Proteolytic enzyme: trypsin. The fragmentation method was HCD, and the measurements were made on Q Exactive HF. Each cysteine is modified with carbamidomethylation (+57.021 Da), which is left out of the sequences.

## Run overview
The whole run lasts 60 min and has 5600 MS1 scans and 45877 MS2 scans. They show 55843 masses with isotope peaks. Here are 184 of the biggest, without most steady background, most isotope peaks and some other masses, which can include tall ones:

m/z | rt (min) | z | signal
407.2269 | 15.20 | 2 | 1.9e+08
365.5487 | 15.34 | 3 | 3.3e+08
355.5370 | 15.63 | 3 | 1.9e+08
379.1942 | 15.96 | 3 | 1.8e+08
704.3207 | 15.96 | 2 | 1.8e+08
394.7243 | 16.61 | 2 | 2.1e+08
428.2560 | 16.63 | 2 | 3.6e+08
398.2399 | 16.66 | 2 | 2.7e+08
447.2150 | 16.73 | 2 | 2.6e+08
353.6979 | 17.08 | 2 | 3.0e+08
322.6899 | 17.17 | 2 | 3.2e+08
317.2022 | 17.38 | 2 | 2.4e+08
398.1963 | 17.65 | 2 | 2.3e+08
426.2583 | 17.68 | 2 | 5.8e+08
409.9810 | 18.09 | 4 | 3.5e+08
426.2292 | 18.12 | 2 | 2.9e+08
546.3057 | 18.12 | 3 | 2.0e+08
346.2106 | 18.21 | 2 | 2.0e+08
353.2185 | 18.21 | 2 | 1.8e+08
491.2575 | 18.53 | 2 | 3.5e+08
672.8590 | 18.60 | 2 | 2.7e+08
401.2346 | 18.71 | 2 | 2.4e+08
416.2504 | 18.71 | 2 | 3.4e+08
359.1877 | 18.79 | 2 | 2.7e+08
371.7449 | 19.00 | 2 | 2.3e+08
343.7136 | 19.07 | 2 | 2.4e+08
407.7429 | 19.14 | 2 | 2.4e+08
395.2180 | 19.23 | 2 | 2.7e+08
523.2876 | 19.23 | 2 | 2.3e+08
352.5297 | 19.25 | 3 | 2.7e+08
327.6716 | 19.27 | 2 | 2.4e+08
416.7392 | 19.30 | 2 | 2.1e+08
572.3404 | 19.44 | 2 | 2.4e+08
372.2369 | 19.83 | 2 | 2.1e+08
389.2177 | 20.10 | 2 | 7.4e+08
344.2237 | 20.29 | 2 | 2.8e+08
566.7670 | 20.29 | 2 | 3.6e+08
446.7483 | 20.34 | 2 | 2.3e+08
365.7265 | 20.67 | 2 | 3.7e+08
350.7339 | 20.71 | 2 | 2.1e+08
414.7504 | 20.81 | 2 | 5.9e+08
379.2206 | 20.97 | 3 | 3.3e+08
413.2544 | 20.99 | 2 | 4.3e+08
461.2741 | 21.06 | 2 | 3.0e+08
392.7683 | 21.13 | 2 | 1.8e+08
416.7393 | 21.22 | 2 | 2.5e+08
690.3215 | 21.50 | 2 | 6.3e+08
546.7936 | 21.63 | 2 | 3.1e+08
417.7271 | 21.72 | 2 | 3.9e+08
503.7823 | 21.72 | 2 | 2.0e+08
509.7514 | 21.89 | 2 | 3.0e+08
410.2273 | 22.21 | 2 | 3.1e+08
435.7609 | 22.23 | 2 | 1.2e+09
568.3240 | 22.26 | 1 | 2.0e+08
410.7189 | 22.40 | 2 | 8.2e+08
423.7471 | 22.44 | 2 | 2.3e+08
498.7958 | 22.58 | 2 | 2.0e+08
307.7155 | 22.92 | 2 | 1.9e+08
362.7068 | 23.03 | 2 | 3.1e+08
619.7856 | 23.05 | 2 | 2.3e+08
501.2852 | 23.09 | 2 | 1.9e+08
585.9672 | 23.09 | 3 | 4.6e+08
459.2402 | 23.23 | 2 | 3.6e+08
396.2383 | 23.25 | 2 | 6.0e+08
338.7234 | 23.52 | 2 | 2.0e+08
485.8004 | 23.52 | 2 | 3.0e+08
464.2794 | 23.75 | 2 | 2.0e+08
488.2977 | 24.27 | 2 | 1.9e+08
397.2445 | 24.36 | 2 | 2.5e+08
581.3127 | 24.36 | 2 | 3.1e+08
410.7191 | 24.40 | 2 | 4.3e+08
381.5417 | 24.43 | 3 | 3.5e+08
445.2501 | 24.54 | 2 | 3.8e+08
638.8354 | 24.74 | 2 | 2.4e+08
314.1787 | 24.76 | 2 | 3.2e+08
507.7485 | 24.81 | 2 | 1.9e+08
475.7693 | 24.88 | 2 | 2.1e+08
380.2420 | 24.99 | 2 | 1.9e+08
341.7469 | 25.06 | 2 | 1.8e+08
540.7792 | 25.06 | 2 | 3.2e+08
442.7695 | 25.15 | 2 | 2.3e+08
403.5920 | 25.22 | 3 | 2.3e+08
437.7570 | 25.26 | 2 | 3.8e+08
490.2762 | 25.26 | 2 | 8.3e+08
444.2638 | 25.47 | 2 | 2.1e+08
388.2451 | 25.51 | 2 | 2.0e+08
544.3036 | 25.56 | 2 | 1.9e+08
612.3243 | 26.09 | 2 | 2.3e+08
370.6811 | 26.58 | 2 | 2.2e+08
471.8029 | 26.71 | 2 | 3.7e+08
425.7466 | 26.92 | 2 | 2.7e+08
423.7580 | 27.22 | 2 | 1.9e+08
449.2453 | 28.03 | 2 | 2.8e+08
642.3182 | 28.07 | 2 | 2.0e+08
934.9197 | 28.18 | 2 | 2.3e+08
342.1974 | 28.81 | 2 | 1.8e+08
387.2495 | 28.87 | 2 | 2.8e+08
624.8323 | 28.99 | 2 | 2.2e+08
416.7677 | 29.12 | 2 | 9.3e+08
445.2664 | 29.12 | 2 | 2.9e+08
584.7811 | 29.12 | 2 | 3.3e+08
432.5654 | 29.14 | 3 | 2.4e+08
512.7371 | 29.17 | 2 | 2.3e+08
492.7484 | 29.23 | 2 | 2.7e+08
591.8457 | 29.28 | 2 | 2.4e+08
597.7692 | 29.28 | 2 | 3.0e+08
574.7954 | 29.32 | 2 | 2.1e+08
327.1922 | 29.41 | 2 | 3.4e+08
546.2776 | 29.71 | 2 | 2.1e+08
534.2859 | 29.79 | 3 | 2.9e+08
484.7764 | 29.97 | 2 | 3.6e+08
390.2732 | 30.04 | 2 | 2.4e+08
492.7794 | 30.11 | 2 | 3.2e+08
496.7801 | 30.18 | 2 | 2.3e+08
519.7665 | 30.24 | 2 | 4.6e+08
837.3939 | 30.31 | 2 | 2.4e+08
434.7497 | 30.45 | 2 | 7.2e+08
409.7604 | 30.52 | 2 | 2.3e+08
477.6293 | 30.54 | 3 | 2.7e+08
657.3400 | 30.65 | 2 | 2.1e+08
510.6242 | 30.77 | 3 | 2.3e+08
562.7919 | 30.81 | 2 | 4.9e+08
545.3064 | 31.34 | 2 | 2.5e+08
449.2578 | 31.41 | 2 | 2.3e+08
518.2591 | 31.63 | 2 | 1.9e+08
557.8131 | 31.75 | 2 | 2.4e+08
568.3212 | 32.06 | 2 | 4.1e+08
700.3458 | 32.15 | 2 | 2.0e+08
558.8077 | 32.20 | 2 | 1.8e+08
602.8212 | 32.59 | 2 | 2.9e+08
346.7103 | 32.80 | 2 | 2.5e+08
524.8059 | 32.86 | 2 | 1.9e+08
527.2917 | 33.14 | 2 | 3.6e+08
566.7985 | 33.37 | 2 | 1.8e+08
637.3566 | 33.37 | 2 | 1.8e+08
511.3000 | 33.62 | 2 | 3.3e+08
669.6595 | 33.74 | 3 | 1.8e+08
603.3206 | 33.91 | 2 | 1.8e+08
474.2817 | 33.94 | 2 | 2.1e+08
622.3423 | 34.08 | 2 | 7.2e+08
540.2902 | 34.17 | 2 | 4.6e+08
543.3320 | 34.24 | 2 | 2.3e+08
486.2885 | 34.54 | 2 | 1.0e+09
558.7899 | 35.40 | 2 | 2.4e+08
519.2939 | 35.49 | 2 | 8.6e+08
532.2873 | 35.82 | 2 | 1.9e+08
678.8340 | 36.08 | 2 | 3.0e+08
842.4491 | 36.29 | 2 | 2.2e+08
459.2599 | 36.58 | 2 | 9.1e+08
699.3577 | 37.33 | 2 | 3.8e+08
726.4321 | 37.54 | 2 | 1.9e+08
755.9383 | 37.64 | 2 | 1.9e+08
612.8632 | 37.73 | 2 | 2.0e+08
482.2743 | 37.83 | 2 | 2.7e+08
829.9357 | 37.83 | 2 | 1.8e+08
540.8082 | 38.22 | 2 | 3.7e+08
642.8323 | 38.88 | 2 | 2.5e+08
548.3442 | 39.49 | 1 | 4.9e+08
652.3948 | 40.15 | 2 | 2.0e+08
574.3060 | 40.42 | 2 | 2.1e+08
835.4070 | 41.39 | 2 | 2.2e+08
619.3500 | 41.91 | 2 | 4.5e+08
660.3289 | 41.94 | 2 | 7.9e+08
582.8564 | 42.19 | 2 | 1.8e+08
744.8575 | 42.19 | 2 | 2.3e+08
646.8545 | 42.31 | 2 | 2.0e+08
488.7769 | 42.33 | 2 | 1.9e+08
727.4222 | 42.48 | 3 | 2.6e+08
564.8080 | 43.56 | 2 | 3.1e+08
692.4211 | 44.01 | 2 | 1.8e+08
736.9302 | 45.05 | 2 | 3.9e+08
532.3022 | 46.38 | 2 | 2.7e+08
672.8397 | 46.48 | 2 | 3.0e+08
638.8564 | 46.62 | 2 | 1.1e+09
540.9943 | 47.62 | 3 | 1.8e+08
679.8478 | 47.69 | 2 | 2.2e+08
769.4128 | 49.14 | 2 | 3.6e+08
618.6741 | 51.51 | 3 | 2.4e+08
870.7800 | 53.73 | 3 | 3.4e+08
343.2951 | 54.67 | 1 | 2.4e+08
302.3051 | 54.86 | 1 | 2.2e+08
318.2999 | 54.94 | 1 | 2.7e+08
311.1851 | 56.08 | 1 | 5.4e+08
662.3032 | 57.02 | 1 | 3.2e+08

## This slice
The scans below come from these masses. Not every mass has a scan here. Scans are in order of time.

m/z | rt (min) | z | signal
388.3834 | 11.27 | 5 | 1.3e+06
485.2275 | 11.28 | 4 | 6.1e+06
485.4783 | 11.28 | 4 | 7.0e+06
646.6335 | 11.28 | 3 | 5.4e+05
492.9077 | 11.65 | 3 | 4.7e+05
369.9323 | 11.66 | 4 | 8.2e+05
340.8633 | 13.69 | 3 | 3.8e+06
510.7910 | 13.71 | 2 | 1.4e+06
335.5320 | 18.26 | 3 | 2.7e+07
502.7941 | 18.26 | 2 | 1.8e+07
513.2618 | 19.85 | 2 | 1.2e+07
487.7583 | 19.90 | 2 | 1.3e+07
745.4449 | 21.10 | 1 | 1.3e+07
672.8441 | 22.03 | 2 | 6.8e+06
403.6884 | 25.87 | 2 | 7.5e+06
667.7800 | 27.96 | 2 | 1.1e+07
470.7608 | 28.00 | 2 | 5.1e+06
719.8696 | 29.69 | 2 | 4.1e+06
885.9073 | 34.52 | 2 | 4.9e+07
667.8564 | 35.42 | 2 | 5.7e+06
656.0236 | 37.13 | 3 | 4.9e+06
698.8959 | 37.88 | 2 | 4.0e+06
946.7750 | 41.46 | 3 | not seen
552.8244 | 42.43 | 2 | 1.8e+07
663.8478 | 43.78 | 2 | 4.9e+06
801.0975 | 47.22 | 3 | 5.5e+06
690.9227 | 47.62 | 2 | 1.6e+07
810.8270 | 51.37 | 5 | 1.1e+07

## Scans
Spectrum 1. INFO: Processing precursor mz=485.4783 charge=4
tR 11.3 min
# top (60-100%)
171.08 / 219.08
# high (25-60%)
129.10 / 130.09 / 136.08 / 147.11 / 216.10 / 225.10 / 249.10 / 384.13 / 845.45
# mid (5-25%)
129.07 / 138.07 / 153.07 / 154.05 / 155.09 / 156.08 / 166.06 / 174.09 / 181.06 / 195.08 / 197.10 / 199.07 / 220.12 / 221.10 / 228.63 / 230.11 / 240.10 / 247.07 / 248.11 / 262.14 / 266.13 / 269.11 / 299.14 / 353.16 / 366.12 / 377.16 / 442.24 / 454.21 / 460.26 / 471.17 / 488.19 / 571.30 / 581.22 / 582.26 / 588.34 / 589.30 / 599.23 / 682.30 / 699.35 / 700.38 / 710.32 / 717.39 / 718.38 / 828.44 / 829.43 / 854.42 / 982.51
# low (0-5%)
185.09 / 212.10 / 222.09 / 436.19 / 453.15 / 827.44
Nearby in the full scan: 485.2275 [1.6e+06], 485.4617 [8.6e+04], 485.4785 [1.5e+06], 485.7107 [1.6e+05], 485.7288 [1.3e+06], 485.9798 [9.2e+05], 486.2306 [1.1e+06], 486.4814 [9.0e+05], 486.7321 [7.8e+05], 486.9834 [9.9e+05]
Best hit: DMHSQTQQHQEGRLDK via the M+1 peak - 0.99
Assignments:
y1-H2O	129.10
y1-NH3	130.09
y1	147.11
a2	219.08
b2	247.07
y2	262.14
HSQ internal	353.16
b3-H2O	366.12
b3	384.13
GRLD internal	442.24
b4-H2O	453.15
HSQT internal	454.21
b4	471.17
b5-H2O	581.22
y5	588.34
b5	599.23
y6	717.39
y7-H2O	827.44
y7-H2O isotope	828.44
y7	845.45
y8	982.51

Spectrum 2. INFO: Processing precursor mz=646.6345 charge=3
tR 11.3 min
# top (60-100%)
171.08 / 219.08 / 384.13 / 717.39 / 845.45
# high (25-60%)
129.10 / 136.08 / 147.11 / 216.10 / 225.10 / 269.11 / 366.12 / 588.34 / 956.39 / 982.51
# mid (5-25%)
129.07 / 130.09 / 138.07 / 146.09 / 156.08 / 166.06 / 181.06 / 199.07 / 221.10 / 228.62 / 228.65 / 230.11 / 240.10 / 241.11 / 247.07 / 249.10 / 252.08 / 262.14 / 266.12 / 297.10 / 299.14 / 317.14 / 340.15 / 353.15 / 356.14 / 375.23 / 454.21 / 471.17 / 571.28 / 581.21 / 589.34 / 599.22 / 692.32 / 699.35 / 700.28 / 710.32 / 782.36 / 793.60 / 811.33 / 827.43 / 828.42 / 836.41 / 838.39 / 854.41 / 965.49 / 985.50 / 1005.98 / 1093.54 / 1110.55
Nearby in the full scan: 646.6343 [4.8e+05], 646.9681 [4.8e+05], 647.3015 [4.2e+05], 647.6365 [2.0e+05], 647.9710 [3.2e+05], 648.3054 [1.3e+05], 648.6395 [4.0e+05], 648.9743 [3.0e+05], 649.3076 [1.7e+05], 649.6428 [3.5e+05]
Best hit: DMHSQTQQHQEGRLDK - 0.99
Assignments:
y1-H2O	129.10
y1-NH3	130.09
y1	147.11
SQ internal	216.10
a2	219.08
HS internal	225.10
QT internal	230.11
MH-CO internal	241.11
b2	247.07
y2	262.14
QH internal	266.12
MH internal	269.11
SQT internal	317.14
HSQ internal	353.15
a3	356.14
b3-H2O	366.12
y3	375.23
b3	384.13
b4	471.17
b5-H2O	581.21
y5	588.34
b5	599.22
y6	717.39
y7-H2O	827.43
y7-NH3	828.42
y7	845.45
b8	956.39
y8	982.51
y9-NH3	1093.54
y9	1110.55

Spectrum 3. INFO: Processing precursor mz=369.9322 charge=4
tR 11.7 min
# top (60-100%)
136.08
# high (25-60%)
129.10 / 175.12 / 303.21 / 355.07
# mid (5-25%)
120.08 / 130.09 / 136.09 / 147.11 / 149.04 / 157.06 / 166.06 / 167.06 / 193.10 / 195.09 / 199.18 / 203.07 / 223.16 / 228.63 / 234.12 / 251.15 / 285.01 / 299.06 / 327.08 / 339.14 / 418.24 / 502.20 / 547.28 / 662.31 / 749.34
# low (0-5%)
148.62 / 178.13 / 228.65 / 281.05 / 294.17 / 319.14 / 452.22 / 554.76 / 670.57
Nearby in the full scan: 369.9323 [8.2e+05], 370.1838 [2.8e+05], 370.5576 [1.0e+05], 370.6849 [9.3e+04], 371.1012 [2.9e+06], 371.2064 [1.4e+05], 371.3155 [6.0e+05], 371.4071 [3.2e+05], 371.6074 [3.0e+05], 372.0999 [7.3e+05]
Best hit: IIHGSGYSDEDKR - 0.95
Assignments:
Y immonium	136.08
y1	175.12
a2	199.18
y2	303.21
HGSG internal	339.14
y3	418.24
y4	547.28
y5	662.31
y6	749.34

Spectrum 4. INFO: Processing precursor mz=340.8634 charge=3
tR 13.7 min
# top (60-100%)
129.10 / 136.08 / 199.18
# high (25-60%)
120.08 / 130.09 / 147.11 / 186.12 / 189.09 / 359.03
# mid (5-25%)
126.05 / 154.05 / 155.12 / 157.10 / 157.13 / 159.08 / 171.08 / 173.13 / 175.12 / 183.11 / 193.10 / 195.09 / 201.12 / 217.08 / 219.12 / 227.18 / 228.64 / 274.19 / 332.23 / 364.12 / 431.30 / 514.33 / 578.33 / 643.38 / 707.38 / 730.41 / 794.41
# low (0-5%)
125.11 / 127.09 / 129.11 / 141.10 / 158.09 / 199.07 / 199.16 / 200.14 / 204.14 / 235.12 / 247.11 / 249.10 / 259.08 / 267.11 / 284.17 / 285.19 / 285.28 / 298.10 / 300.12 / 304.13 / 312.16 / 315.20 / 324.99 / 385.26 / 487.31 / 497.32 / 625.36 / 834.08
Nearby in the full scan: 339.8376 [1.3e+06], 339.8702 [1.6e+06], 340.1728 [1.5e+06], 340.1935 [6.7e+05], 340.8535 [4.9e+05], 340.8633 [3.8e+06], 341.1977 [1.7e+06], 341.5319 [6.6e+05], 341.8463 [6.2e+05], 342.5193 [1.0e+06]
Best hit: LLSEM[+15.9949]VGKK - 0.99
Assignments:
y1-H2O	129.10
y1-NH3	130.09
y1	147.11
a2	199.18
b2	227.18
VGK internal	285.19
M[+15.9949]VG internal	304.13
y3-NH3	315.20
y3	332.23
SEM[+15.9949] internal	364.12
y4	431.30
y5-CH4SO	514.33
y5	578.33
b6-CH4SO	625.36
y6-CH4SO	643.38
y6	707.38
y7-CH4SO	730.41
y7	794.41

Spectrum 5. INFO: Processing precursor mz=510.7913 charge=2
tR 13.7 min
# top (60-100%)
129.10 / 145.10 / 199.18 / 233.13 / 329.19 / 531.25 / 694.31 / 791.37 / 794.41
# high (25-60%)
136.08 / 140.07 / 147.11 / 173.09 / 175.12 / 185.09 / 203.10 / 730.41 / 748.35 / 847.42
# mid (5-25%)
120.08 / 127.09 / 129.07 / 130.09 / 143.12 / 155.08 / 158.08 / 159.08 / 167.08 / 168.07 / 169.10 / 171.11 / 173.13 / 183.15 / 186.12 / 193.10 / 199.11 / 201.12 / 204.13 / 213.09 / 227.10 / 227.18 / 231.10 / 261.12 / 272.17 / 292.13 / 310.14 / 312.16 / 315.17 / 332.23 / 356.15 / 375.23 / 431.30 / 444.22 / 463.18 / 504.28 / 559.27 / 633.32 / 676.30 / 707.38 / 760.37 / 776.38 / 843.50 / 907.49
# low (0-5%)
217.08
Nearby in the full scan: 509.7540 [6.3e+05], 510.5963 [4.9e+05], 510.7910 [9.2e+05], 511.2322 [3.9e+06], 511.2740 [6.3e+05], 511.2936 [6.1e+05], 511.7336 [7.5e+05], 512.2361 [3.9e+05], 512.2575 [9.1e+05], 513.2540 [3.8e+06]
The same neutral mass as scan 4, at another charge and at about the same time. Recurring here: that scan's b2, y1, y3, y4, y6 and y7.
Best hit: LLSEM[+15.9949]VGKK - 0.99
Assignments:
y1-H2O	129.10
y1-NH3	130.09
y1	147.11
a2	199.18
b2	227.18
y3	332.23
y4	431.30
y6	707.38
y7-CH4SO	730.41
y7	794.41
y8	907.49

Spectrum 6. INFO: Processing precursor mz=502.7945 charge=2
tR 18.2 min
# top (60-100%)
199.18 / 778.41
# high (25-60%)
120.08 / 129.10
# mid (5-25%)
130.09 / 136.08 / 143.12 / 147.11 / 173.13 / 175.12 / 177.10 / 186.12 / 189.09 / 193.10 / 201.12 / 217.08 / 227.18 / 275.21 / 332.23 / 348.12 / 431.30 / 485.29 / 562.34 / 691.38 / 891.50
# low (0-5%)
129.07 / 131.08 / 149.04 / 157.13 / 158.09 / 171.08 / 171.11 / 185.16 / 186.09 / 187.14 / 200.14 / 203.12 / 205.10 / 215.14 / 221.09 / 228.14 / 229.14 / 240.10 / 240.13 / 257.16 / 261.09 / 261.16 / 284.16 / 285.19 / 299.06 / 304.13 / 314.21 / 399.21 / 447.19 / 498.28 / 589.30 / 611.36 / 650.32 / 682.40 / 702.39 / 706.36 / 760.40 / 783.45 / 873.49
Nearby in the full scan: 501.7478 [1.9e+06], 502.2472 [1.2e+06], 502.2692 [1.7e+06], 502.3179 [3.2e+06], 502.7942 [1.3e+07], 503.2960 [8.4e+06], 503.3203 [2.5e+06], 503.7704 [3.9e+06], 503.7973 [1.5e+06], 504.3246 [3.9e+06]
Compared with scan 5, the neutral mass is about 15.99 Da lighter. Shared peaks include that scan's b2, y1, y3 and y4. Shifted by that mass: scan 5's y6 to 691.38, y7 to 778.41, y8 to 891.50.
Best hit: LLSEMVGKK - 0.99
Assignments:
y1-H2O	129.10
y1-NH3	130.09
y1	147.11
LS-CO internal	173.13
GK internal	186.12
SE-CO internal	189.09
a2	199.18
LS internal	201.12
SE internal	217.08
b2	227.18
EM internal	261.09
y2	275.21
VGK internal	285.19
y3	332.23
SEM internal	348.12
y4	431.30
SEMV internal	447.19
y5	562.34
y6	691.38
y7-H2O	760.40
y7	778.41
y8-H2O	873.49
y8	891.50

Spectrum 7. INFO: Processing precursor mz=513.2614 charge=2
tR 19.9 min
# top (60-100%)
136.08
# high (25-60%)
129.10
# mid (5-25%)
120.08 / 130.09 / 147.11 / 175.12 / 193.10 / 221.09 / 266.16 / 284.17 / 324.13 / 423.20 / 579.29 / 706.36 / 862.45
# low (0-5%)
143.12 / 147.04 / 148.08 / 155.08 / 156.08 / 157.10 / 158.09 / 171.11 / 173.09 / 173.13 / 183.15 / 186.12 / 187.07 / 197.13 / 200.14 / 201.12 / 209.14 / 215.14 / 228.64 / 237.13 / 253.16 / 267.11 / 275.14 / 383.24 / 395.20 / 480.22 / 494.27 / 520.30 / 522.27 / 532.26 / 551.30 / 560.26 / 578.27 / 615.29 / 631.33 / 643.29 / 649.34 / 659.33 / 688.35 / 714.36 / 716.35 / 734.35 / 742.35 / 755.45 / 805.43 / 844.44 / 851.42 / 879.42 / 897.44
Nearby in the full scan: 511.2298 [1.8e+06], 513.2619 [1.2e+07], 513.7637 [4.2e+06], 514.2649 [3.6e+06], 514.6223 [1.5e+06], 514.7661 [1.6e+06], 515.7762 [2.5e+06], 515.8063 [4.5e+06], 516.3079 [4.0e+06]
Best hit: YGVGEHVHK - 0.99
Assignments:
y1-H2O	129.10
y1-NH3	130.09
Y immonium	136.08
y1	147.11
GV internal	157.10
GE internal	187.07
a2	193.10
HV-CO internal	209.14
b2	221.09
HV internal	237.13
y2-H2O	266.16
EH internal	267.11
y2	284.17
GEH internal	324.13
y3	383.24
VGEH internal	423.20
y4	520.30
a6	615.29
y5-H2O	631.33
b6	643.29
y5	649.34
y6-H2O	688.35
y6	706.36
a7	714.36
b7	742.35
y7	805.43
y8-H2O	844.44
y8	862.45

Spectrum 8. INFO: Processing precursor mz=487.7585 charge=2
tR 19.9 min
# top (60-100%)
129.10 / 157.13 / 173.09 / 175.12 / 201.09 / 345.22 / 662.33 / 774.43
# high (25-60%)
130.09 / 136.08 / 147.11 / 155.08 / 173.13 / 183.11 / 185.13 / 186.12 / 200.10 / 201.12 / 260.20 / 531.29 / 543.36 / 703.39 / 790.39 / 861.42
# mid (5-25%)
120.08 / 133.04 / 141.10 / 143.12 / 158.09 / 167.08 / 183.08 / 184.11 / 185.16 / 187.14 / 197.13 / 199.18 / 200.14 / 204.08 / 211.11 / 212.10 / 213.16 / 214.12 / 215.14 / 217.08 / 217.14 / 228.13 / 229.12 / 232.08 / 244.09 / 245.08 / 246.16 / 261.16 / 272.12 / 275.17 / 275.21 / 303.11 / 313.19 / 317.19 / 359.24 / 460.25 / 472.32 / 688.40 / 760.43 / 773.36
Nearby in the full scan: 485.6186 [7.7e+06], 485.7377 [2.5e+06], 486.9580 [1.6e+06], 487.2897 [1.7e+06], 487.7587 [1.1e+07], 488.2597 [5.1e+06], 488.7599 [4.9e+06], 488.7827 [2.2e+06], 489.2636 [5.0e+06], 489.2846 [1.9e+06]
Best hit: IAQMADGLR - 0.99
Assignments:
a2	157.13
y1-NH3	158.09
y1	175.12
b2	185.13
ADG internal	244.09
b3	313.19
y3	345.22
y4	460.25
y5	531.29
y6	662.33
y7-NH3	773.36
y7	790.39
y8	861.42

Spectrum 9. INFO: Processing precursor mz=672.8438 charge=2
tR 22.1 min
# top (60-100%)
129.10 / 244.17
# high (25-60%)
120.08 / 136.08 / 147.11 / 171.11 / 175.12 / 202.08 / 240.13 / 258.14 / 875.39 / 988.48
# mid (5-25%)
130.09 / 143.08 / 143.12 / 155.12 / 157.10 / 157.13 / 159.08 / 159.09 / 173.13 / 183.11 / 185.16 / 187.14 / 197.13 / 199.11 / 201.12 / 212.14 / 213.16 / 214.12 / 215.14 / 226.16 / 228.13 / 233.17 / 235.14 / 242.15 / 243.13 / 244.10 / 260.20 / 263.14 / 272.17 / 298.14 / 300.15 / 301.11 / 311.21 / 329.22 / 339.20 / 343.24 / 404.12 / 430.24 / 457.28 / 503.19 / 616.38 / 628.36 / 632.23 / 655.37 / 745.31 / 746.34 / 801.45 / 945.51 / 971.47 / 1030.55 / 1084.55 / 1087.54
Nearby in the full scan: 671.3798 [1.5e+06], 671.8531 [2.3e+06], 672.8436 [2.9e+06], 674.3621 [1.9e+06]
Best hit: VGTVLECENVPK - 0.99
Assignments:
a2	129.10
y1-NH3	130.09
y1	147.11
b2	157.10
GT internal	159.08
TV-CO internal	173.13
TV-H2O internal	183.11
VL-CO internal	185.16
VP internal	197.13
TV internal	201.12
VL internal	213.16
NV internal	214.12
LE-CO internal	215.14
y2-H2O	226.16
b3-H2O	240.13
LE internal	243.13
y2	244.17
b3	258.14
b4-H2O	339.20
y3	343.24
CEN internal	404.12
y4	457.28
CENV internal	503.19
y6	746.34
y7	875.39
y8	988.48
y9	1087.54

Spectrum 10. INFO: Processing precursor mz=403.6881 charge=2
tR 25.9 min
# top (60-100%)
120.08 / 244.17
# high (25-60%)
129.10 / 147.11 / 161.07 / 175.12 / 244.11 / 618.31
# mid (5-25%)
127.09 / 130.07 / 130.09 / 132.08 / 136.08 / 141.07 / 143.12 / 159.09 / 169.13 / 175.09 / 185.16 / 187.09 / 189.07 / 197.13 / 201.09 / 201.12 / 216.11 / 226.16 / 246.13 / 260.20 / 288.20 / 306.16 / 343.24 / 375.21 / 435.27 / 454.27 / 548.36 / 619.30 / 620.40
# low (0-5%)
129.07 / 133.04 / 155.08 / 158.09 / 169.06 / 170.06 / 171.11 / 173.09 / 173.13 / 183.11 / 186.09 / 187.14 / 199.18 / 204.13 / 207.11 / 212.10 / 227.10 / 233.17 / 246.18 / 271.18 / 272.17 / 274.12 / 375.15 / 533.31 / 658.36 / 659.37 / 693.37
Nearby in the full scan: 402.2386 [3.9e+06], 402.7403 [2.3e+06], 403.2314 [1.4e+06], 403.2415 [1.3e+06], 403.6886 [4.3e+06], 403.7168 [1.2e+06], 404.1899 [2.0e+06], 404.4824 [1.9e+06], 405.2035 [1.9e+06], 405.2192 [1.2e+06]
Best hit: GMGWMPK - 0.90
Assignments:
y1-H2O	129.10
y1-NH3	130.09
y1	147.11
W immonium	159.09
a2	161.07
b2	189.07
y2-H2O	226.16
y2	244.17
MGW internal	375.15
y3	375.21
y5	618.31

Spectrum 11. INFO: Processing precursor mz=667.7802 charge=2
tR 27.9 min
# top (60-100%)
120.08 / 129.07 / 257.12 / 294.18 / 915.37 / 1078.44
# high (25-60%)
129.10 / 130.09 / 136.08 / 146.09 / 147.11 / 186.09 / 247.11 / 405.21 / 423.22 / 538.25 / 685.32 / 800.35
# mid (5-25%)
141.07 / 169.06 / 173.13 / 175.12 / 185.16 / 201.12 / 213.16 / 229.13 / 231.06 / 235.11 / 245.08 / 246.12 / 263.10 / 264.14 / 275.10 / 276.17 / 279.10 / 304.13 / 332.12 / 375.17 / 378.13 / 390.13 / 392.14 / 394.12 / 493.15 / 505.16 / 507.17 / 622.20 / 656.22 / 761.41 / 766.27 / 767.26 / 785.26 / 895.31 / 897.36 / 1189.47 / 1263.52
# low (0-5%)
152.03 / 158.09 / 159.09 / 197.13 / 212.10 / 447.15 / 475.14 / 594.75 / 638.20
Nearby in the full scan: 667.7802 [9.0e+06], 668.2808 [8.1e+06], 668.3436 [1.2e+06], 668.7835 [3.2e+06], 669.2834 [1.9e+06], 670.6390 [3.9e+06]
Best hit: AGQYDDFDEFK - 0.99
Assignments:
F immonium	120.08
b2	129.07
y1-H2O	129.10
y1-NH3	130.09
Y immonium	136.08
y1	147.11
GQ-CO internal	158.09
GQ internal	186.09
a3	229.13
DD internal	231.06
DF-CO internal	235.11
DE internal	245.08
b3	257.12
DF internal	263.10
y2-H2O	276.17
YD internal	279.10
y2	294.18
DDF internal	378.13
FDE internal	392.14
YDD internal	394.12
y3-H2O	405.21
y3	423.22
DDFD internal	493.15
DFDE internal	507.17
y4	538.25
y9-H2O^2	594.75
y5	685.32
y6	800.35
b8-NH3	895.31
y7-H2O	897.36
y7	915.37
y8	1078.44
y9-NH3	1189.47
y10	1263.52

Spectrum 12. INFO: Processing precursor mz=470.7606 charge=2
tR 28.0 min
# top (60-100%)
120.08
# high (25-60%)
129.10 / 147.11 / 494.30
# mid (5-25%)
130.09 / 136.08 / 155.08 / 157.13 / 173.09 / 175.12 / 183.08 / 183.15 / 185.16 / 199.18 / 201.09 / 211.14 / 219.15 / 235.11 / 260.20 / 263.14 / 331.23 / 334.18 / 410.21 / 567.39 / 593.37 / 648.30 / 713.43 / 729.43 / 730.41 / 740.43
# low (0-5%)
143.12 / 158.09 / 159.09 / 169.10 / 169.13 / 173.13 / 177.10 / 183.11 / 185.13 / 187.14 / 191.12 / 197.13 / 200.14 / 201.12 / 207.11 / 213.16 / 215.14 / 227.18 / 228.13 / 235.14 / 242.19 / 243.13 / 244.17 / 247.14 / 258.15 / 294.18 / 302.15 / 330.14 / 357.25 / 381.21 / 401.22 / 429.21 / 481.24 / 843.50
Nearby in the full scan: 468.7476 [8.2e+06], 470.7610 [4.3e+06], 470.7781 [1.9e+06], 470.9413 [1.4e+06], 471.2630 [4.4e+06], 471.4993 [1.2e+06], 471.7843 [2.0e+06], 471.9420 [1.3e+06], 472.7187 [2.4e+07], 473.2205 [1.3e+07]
Best hit: EAFVYAIK - 0.99
Assignments:
F immonium	120.08
y1-H2O	129.10
y1-NH3	130.09
Y immonium	136.08
y1	147.11
AI-CO internal	157.13
a2	173.09
b2-H2O	183.08
AI internal	185.13
b2	201.09
YA-CO internal	207.11
FV-CO internal	219.15
YA internal	235.11
VY-CO internal	235.14
y2-H2O	242.19
FV internal	247.14
y2	260.20
VY internal	263.14
b3-H2O	330.14
y3	331.23
VYA internal	334.18
FVY internal	410.21
b4-H2O	429.21
AFVY internal	481.24
y4	494.30
y5	593.37
y6	740.43

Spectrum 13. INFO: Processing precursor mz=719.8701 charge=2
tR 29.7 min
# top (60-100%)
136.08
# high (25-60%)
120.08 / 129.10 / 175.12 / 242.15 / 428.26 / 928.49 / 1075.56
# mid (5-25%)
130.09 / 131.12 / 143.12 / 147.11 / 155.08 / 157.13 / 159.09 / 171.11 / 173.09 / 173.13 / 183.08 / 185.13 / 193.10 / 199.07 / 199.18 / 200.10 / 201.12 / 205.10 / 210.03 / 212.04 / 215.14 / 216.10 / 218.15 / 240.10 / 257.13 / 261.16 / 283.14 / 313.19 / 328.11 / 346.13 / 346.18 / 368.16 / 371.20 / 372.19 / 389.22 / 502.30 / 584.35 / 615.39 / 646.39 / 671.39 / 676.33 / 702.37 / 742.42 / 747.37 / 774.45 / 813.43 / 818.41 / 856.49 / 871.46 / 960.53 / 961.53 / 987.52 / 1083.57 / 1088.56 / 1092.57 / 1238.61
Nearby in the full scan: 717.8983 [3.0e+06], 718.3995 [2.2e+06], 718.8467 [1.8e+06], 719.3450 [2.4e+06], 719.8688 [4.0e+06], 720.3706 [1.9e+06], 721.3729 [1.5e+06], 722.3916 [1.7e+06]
Best hit: ISYFGEASGVPVGR - 0.99
Assignments:
F immonium	120.08
Y immonium	136.08
a2	173.13
y1	175.12
b2	201.12
ASG internal	216.10
b3-H2O	346.18
y4	428.26
y6	584.35
y7	671.39
y8	742.42
y9	871.46
y10	928.49
y11	1075.56
y12	1238.61
Apparently also in the isolation window: ESEMWQTAVTVR [z=2] - b3 346.13, y6 646.39, y7 774.45, y8 960.53

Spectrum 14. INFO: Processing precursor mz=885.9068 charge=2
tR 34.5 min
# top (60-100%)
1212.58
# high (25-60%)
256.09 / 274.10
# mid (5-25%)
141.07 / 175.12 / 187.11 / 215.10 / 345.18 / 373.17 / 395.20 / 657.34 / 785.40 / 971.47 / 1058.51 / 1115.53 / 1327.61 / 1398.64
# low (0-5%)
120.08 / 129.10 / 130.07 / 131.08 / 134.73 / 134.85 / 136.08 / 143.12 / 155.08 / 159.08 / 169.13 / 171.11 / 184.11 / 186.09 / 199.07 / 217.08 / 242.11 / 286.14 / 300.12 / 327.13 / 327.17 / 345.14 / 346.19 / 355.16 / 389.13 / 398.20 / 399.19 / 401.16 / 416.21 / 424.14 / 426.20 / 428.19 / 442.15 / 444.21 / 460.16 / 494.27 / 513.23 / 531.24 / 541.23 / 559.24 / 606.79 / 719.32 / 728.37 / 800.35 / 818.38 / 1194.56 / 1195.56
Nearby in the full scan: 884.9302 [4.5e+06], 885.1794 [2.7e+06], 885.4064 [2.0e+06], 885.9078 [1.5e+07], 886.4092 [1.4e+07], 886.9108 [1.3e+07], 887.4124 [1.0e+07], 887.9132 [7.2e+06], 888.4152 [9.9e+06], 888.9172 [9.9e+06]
Best hit: GTDVADPGSWGAYVGYR - 0.99
Assignments:
a2	131.08
Y immonium	136.08
b2-H2O	141.07
VA-CO internal	143.12
PG internal	155.08
b2	159.08
VA internal	171.11
y1	175.12
DV-CO internal	187.11
TD-H2O internal	199.07
DV internal	215.10
TD internal	217.08
PGS internal	242.11
b3-H2O	256.09
b3	274.10
DVA internal	286.14
a4	345.18
b4-H2O	355.16
b4	373.17
y3	395.20
DVAD internal	401.16
a5	416.21
b5-H2O	426.20
b5	444.21
y4	494.27
a6	531.24
b6-H2O	541.23
b6	559.24
y11^2	606.79
y5	657.34
y6	728.37
y7	785.40
b9	800.35
y8	971.47
y9	1058.51
y10	1115.53
y11-H2O	1194.56
y11-NH3	1195.56
y11	1212.58
y12	1327.61
y13	1398.64

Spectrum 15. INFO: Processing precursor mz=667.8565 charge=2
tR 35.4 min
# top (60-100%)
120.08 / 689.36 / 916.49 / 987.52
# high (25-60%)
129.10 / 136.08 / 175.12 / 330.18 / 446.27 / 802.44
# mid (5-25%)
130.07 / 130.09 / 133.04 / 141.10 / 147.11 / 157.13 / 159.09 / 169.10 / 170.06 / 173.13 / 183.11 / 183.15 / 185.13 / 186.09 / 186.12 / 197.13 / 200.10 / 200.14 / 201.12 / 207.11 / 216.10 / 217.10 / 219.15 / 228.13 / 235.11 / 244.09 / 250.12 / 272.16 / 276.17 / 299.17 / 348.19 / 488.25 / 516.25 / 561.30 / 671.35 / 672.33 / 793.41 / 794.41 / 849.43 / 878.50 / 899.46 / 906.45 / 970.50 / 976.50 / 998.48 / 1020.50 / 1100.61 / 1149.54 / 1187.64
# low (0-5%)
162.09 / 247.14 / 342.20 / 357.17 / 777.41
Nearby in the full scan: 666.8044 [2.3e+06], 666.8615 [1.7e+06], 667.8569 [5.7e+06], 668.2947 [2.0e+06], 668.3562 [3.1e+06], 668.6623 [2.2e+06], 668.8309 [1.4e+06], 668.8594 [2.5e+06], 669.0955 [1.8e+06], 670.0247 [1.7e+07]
Best hit: FSLANIQDAVTR - 0.99
Assignments:
F immonium	120.08
LA-CO internal	157.13
SL-CO internal	173.13
y1	175.12
SL-H2O internal	183.11
LA internal	185.13
AN internal	186.09
NI-CO internal	200.14
SL internal	201.12
a2	207.11
QD-CO internal	216.10
b2-H2O	217.10
NI internal	228.13
b2	235.11
QD internal	244.09
SLA internal	272.16
y2	276.17
LAN internal	299.17
b3-H2O	330.18
b3	348.19
y4	446.27
b5-NH3	516.25
y5	561.30
y6-H2O	671.35
y6-NH3	672.33
y6	689.36
y7	802.44
y8-NH3	899.46
y8	916.49
y9-NH3	970.50
y9	987.52
y10	1100.61
y11	1187.64

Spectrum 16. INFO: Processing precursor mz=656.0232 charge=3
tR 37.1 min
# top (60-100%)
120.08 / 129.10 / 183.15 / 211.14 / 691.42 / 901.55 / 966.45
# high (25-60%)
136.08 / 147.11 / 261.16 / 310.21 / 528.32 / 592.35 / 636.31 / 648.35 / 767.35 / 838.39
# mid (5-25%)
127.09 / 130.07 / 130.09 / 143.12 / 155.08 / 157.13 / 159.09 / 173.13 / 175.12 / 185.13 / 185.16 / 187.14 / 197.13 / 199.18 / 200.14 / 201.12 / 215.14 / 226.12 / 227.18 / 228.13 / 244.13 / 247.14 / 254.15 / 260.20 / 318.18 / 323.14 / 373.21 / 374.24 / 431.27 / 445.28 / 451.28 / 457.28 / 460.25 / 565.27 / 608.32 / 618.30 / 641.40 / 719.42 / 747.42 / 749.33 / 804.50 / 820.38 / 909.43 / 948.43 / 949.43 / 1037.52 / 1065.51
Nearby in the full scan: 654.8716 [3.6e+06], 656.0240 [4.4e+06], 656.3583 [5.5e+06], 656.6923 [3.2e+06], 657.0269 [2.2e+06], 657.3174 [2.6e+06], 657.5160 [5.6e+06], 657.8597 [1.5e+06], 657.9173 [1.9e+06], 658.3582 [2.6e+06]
Best hit: EAINHAMAAGVPIVFAINK - 0.99
Assignments:
F immonium	120.08
y1-H2O	129.10
y1-NH3	130.09
y1	147.11
AI-CO internal	157.13
PI-CO internal	183.15
AI internal	185.13
VP internal	197.13
IN-CO internal	200.14
PI internal	211.14
IN internal	228.13
y2-NH3	244.13
VF internal	247.14
GVP internal	254.15
y2	261.16
VPI internal	310.21
VFA internal	318.18
y3	374.24
IVFA internal	431.27
y4	445.28
y8^2	451.28
PIVF internal	457.28
PIVFA internal	528.32
b5	565.27
y5	592.35
a6	608.32
b6-H2O	618.30
b6	636.31
PIVFAI internal	641.40
y6	691.42
b7-H2O	749.33
b7	767.35
y7	804.50
b8-H2O	820.38
b8	838.39
y8	901.55
b9	909.43
b10-H2O	948.43
b10-NH3	949.43
b10	966.45
a11	1037.52
b11	1065.51

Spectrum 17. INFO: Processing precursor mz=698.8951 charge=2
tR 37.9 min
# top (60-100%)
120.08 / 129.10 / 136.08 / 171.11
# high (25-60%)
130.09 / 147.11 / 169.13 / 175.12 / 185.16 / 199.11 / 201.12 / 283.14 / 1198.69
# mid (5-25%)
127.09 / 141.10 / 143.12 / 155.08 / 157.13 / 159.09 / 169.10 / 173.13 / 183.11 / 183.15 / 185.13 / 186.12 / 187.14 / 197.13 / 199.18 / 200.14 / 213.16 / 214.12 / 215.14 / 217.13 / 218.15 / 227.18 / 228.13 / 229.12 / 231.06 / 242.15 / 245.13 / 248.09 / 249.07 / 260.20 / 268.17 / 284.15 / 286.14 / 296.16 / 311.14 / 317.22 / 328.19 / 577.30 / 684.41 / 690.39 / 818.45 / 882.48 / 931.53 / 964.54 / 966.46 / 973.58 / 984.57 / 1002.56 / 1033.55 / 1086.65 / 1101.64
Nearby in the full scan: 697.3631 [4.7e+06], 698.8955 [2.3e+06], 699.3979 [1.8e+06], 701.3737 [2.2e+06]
Best hit: no peptide assigned

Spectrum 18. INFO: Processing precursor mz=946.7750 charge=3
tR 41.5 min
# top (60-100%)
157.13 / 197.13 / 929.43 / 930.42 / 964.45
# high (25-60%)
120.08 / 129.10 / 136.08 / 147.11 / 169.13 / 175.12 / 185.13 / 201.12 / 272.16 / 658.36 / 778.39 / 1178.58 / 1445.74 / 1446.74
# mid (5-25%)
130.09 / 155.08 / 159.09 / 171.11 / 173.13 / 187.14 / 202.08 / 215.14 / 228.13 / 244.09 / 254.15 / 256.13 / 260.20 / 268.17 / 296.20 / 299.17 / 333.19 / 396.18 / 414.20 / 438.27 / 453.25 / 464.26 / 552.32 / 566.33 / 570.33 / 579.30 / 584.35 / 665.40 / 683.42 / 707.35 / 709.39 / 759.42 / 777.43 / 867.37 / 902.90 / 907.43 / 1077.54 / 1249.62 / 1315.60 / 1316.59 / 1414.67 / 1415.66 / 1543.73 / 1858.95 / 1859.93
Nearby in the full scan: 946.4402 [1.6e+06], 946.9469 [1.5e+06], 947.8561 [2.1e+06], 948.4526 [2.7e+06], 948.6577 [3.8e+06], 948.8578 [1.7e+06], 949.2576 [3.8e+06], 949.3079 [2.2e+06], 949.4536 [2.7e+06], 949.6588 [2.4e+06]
Best hit: ALNSDDFATASSLQVEMYDKMEELK via the M+3 peak - 0.85 or other - 0.15
Assignments:
F immonium	120.08
y1-H2O	129.10
y1-NH3	130.09
Y immonium	136.08
y1	147.11
a2	157.13
b2	185.13
y2	260.20
b3	299.17
y6-H2O	759.42
y6	777.43
y10	1315.60
y10 isotope	1316.59
y11	1414.67
y11 isotope	1415.66

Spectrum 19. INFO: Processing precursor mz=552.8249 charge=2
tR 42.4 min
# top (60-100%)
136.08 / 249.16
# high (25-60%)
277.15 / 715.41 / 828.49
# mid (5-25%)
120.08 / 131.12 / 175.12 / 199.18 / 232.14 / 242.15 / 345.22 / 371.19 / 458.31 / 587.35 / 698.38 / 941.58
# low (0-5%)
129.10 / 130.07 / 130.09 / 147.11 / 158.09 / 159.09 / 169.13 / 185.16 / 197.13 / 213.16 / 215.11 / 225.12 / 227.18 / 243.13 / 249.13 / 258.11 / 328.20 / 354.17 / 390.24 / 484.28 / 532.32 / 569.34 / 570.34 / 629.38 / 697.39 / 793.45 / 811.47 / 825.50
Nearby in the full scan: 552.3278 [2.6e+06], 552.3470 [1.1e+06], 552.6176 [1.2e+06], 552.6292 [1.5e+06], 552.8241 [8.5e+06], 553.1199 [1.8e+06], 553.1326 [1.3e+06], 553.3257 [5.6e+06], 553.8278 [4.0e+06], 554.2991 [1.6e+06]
Best hit: YLLQELLGR - 0.99
Assignments:
Y immonium	136.08
y1-NH3	158.09
y1	175.12
LL-CO internal	199.18
y2-NH3	215.11
LL internal	227.18
y2	232.14
LQ internal	242.15
a2	249.16
QE internal	258.11
b2	277.15
y3-NH3	328.20
y3	345.22
LQE internal	371.19
b3	390.24
y4	458.31
LLQE internal	484.28
y5-H2O	569.34
y5	587.35
y6-H2O	697.39
y6-NH3	698.38
y6	715.41
y7-NH3	811.47
y7	828.49
y8	941.58

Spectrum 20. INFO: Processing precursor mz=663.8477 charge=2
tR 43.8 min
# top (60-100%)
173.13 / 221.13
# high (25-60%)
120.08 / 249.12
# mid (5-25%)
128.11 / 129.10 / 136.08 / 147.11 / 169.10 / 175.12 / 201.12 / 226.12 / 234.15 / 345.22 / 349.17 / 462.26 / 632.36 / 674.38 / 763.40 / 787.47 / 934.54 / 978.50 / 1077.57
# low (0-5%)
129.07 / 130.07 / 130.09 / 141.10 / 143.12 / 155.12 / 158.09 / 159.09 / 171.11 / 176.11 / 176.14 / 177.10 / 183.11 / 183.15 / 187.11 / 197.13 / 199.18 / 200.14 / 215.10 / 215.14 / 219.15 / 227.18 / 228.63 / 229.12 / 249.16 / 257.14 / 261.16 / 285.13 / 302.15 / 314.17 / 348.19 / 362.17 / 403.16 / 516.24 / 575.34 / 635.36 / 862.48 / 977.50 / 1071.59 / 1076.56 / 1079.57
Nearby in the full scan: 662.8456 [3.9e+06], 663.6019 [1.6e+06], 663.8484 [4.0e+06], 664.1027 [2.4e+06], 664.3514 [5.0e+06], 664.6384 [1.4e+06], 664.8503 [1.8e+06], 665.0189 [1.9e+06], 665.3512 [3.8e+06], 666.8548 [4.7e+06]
Best hit: TFVDVMGLLDSK via the M+2 peak - 0.99
Assignments:
F immonium	120.08
y1-H2O	129.10
y1-NH3	130.09
GL-CO internal	143.12
y1	147.11
GL internal	171.11
VD-CO internal	187.11
LL-CO internal	199.18
LD-CO internal	201.12
VD internal	215.10
a2	221.13
LL internal	227.18
LD internal	229.12
y2	234.15
b2	249.12
MGL internal	302.15
VDV internal	314.17
b3	348.19
y3	349.17
FVD internal	362.17
DVMG internal	403.16
y4	462.26
y5	575.34
y6	632.36
y7	763.40
y8	862.48
y9	977.50
y9 isotope	978.50
y10	1076.56

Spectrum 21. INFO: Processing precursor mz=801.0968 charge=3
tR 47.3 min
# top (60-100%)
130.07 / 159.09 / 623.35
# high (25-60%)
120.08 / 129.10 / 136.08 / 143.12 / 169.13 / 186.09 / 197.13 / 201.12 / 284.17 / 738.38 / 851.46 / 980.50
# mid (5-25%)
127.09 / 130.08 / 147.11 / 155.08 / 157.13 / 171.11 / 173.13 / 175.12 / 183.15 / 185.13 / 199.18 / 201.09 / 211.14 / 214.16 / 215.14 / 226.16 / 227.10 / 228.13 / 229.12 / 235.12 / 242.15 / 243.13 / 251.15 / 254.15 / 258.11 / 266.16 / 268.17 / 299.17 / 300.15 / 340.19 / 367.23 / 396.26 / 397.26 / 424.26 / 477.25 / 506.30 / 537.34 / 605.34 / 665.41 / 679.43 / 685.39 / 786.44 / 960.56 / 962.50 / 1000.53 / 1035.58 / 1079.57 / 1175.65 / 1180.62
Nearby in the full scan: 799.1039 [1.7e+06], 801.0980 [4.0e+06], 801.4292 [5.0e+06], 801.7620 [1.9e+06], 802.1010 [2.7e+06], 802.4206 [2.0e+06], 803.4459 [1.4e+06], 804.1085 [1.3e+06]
Best hit: GLGPVLQIAEGWTVEIDPEIHK - 0.99
Assignments:
GP-CO internal	127.09
y1-H2O	129.10
y1-NH3	130.08
a2	143.12
y1	147.11
GP internal	155.08
IA-CO internal	157.13
W immonium	159.09
PV-CO internal	169.13
b2	171.11
TV-CO internal	173.13
IA internal	185.13
PV internal	197.13
AE internal	201.09
TV internal	201.12
LQ-CO internal	214.16
EI-CO internal	215.14
PE internal	227.10
b3	228.13
VE internal	229.12
LQ internal	242.15
EI internal	243.13
IH internal	251.15
GPV internal	254.15
AEG internal	258.11
y2-H2O	266.16
LGP internal	268.17
y2	284.17
PEI internal	340.19
LGPV internal	367.23
a5	396.26
y3	397.26
b5	424.26
PEIH internal	477.25
b6	537.34
y5-H2O	605.34
y5	623.35
b7	665.41
y6	738.38
y7	851.46
y8-H2O	962.50
y8	980.50
b11	1035.58
y9	1079.57
y10	1180.62

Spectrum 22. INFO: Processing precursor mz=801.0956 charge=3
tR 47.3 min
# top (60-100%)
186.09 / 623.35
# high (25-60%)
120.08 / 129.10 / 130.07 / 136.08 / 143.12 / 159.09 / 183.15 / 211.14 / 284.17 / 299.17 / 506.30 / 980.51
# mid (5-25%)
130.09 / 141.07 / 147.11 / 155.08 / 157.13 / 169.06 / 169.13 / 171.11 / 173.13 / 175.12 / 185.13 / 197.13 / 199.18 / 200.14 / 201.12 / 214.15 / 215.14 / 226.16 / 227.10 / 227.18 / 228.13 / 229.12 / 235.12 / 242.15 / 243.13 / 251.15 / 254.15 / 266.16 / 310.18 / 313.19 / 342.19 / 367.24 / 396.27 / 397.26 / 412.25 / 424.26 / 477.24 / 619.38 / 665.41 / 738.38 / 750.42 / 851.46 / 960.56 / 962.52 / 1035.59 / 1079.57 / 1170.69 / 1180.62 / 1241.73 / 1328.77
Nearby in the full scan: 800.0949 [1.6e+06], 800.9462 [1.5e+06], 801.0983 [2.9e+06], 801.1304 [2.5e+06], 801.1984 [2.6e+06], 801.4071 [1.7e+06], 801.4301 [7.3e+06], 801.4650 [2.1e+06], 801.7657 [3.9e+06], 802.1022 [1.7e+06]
The same precursor as scan 21 and at about the same time. Shared peaks include scan 21's y2, y3, y5, y6, y7, y8, y9 and y10.
Best hit: GLGPVLQIAEGWTVEIDPEIHK - 0.99
Assignments:
y1-H2O	129.10
y1-NH3	130.09
a2	143.12
y1	147.11
W immonium	159.09
b2	171.11
a3	200.14
b3	228.13
GPV internal	254.15
y2-H2O	266.16
y2	284.17
QIA internal	313.19
LGPV internal	367.24
y3	397.26
b5	424.26
PEIH internal	477.24
y5	623.35
b7	665.41
y6	738.38
y7	851.46
b10-H2O	960.56
y8	980.51
b11	1035.59
y9	1079.57
y10	1180.62

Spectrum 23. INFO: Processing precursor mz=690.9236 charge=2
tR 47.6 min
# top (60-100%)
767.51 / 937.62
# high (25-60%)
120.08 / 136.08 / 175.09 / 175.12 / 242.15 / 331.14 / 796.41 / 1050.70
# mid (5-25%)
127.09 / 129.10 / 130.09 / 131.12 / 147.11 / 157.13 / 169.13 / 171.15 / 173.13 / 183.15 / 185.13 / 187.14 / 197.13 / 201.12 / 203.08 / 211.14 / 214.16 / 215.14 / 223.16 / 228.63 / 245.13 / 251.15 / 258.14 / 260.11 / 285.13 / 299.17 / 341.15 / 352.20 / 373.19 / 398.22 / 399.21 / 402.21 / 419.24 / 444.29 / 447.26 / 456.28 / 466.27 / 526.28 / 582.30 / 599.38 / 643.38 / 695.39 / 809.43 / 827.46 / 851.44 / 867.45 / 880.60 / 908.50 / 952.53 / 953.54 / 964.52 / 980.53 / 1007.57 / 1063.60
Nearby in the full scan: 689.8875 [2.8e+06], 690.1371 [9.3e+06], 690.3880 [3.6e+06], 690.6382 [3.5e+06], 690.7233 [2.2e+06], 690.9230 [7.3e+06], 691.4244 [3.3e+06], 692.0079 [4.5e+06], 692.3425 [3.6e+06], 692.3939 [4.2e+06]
Best hit: AMQLGLPILGVLR - 0.99
Assignments:
a2	175.09
y1	175.12
b2	203.08
QLG internal	299.17
b3	331.14
MQL internal	373.19
y4	444.29
y7	767.51
y8	880.60
y9	937.62
y10	1050.70
Apparently also in the isolation window: FHIQPIDLVVVNLYPFR [z=3] - b2 285.13, b3 398.22, y3 419.24, b4 526.28, y4 582.30, y5 695.39, y6 809.43, b7 851.44, y7 908.50, b8 964.52, y8 1007.57, b9 1063.60

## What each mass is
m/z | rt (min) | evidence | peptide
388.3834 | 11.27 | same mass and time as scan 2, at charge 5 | DMHSQTQQHQEGRLDK
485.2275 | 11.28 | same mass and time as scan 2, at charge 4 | DMHSQTQQHQEGRLDK
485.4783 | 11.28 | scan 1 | DMHSQTQQHQEGRLDK via the M+1 peak
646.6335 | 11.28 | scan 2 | DMHSQTQQHQEGRLDK
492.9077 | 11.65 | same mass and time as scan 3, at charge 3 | IIHGSGYSDEDKR
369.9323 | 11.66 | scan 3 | IIHGSGYSDEDKR
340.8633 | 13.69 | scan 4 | LLSEM[+15.9949]VGKK
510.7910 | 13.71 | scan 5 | LLSEM[+15.9949]VGKK
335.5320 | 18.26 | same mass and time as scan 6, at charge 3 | LLSEMVGKK
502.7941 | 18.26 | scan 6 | LLSEMVGKK
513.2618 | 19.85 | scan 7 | YGVGEHVHK
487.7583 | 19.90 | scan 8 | IAQMADGLR
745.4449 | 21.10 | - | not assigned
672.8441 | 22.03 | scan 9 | VGTVLECENVPK
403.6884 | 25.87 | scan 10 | GMGWMPK
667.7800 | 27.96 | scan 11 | AGQYDDFDEFK
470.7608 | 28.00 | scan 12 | EAFVYAIK
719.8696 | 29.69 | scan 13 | ISYFGEASGVPVGR
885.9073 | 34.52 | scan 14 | GTDVADPGSWGAYVGYR
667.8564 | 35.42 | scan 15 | FSLANIQDAVTR
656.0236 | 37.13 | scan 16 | EAINHAMAAGVPIVFAINK
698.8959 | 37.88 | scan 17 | not assigned
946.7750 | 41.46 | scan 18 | ALNSDDFATASSLQVEMYDKMEELK via the M+3 peak
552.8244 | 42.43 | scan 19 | YLLQELLGR
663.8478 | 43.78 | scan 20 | TFVDVMGLLDSK via the M+2 peak
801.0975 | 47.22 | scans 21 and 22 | GLGPVLQIAEGWTVEIDPEIHK
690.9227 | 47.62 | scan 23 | AMQLGLPILGVLR
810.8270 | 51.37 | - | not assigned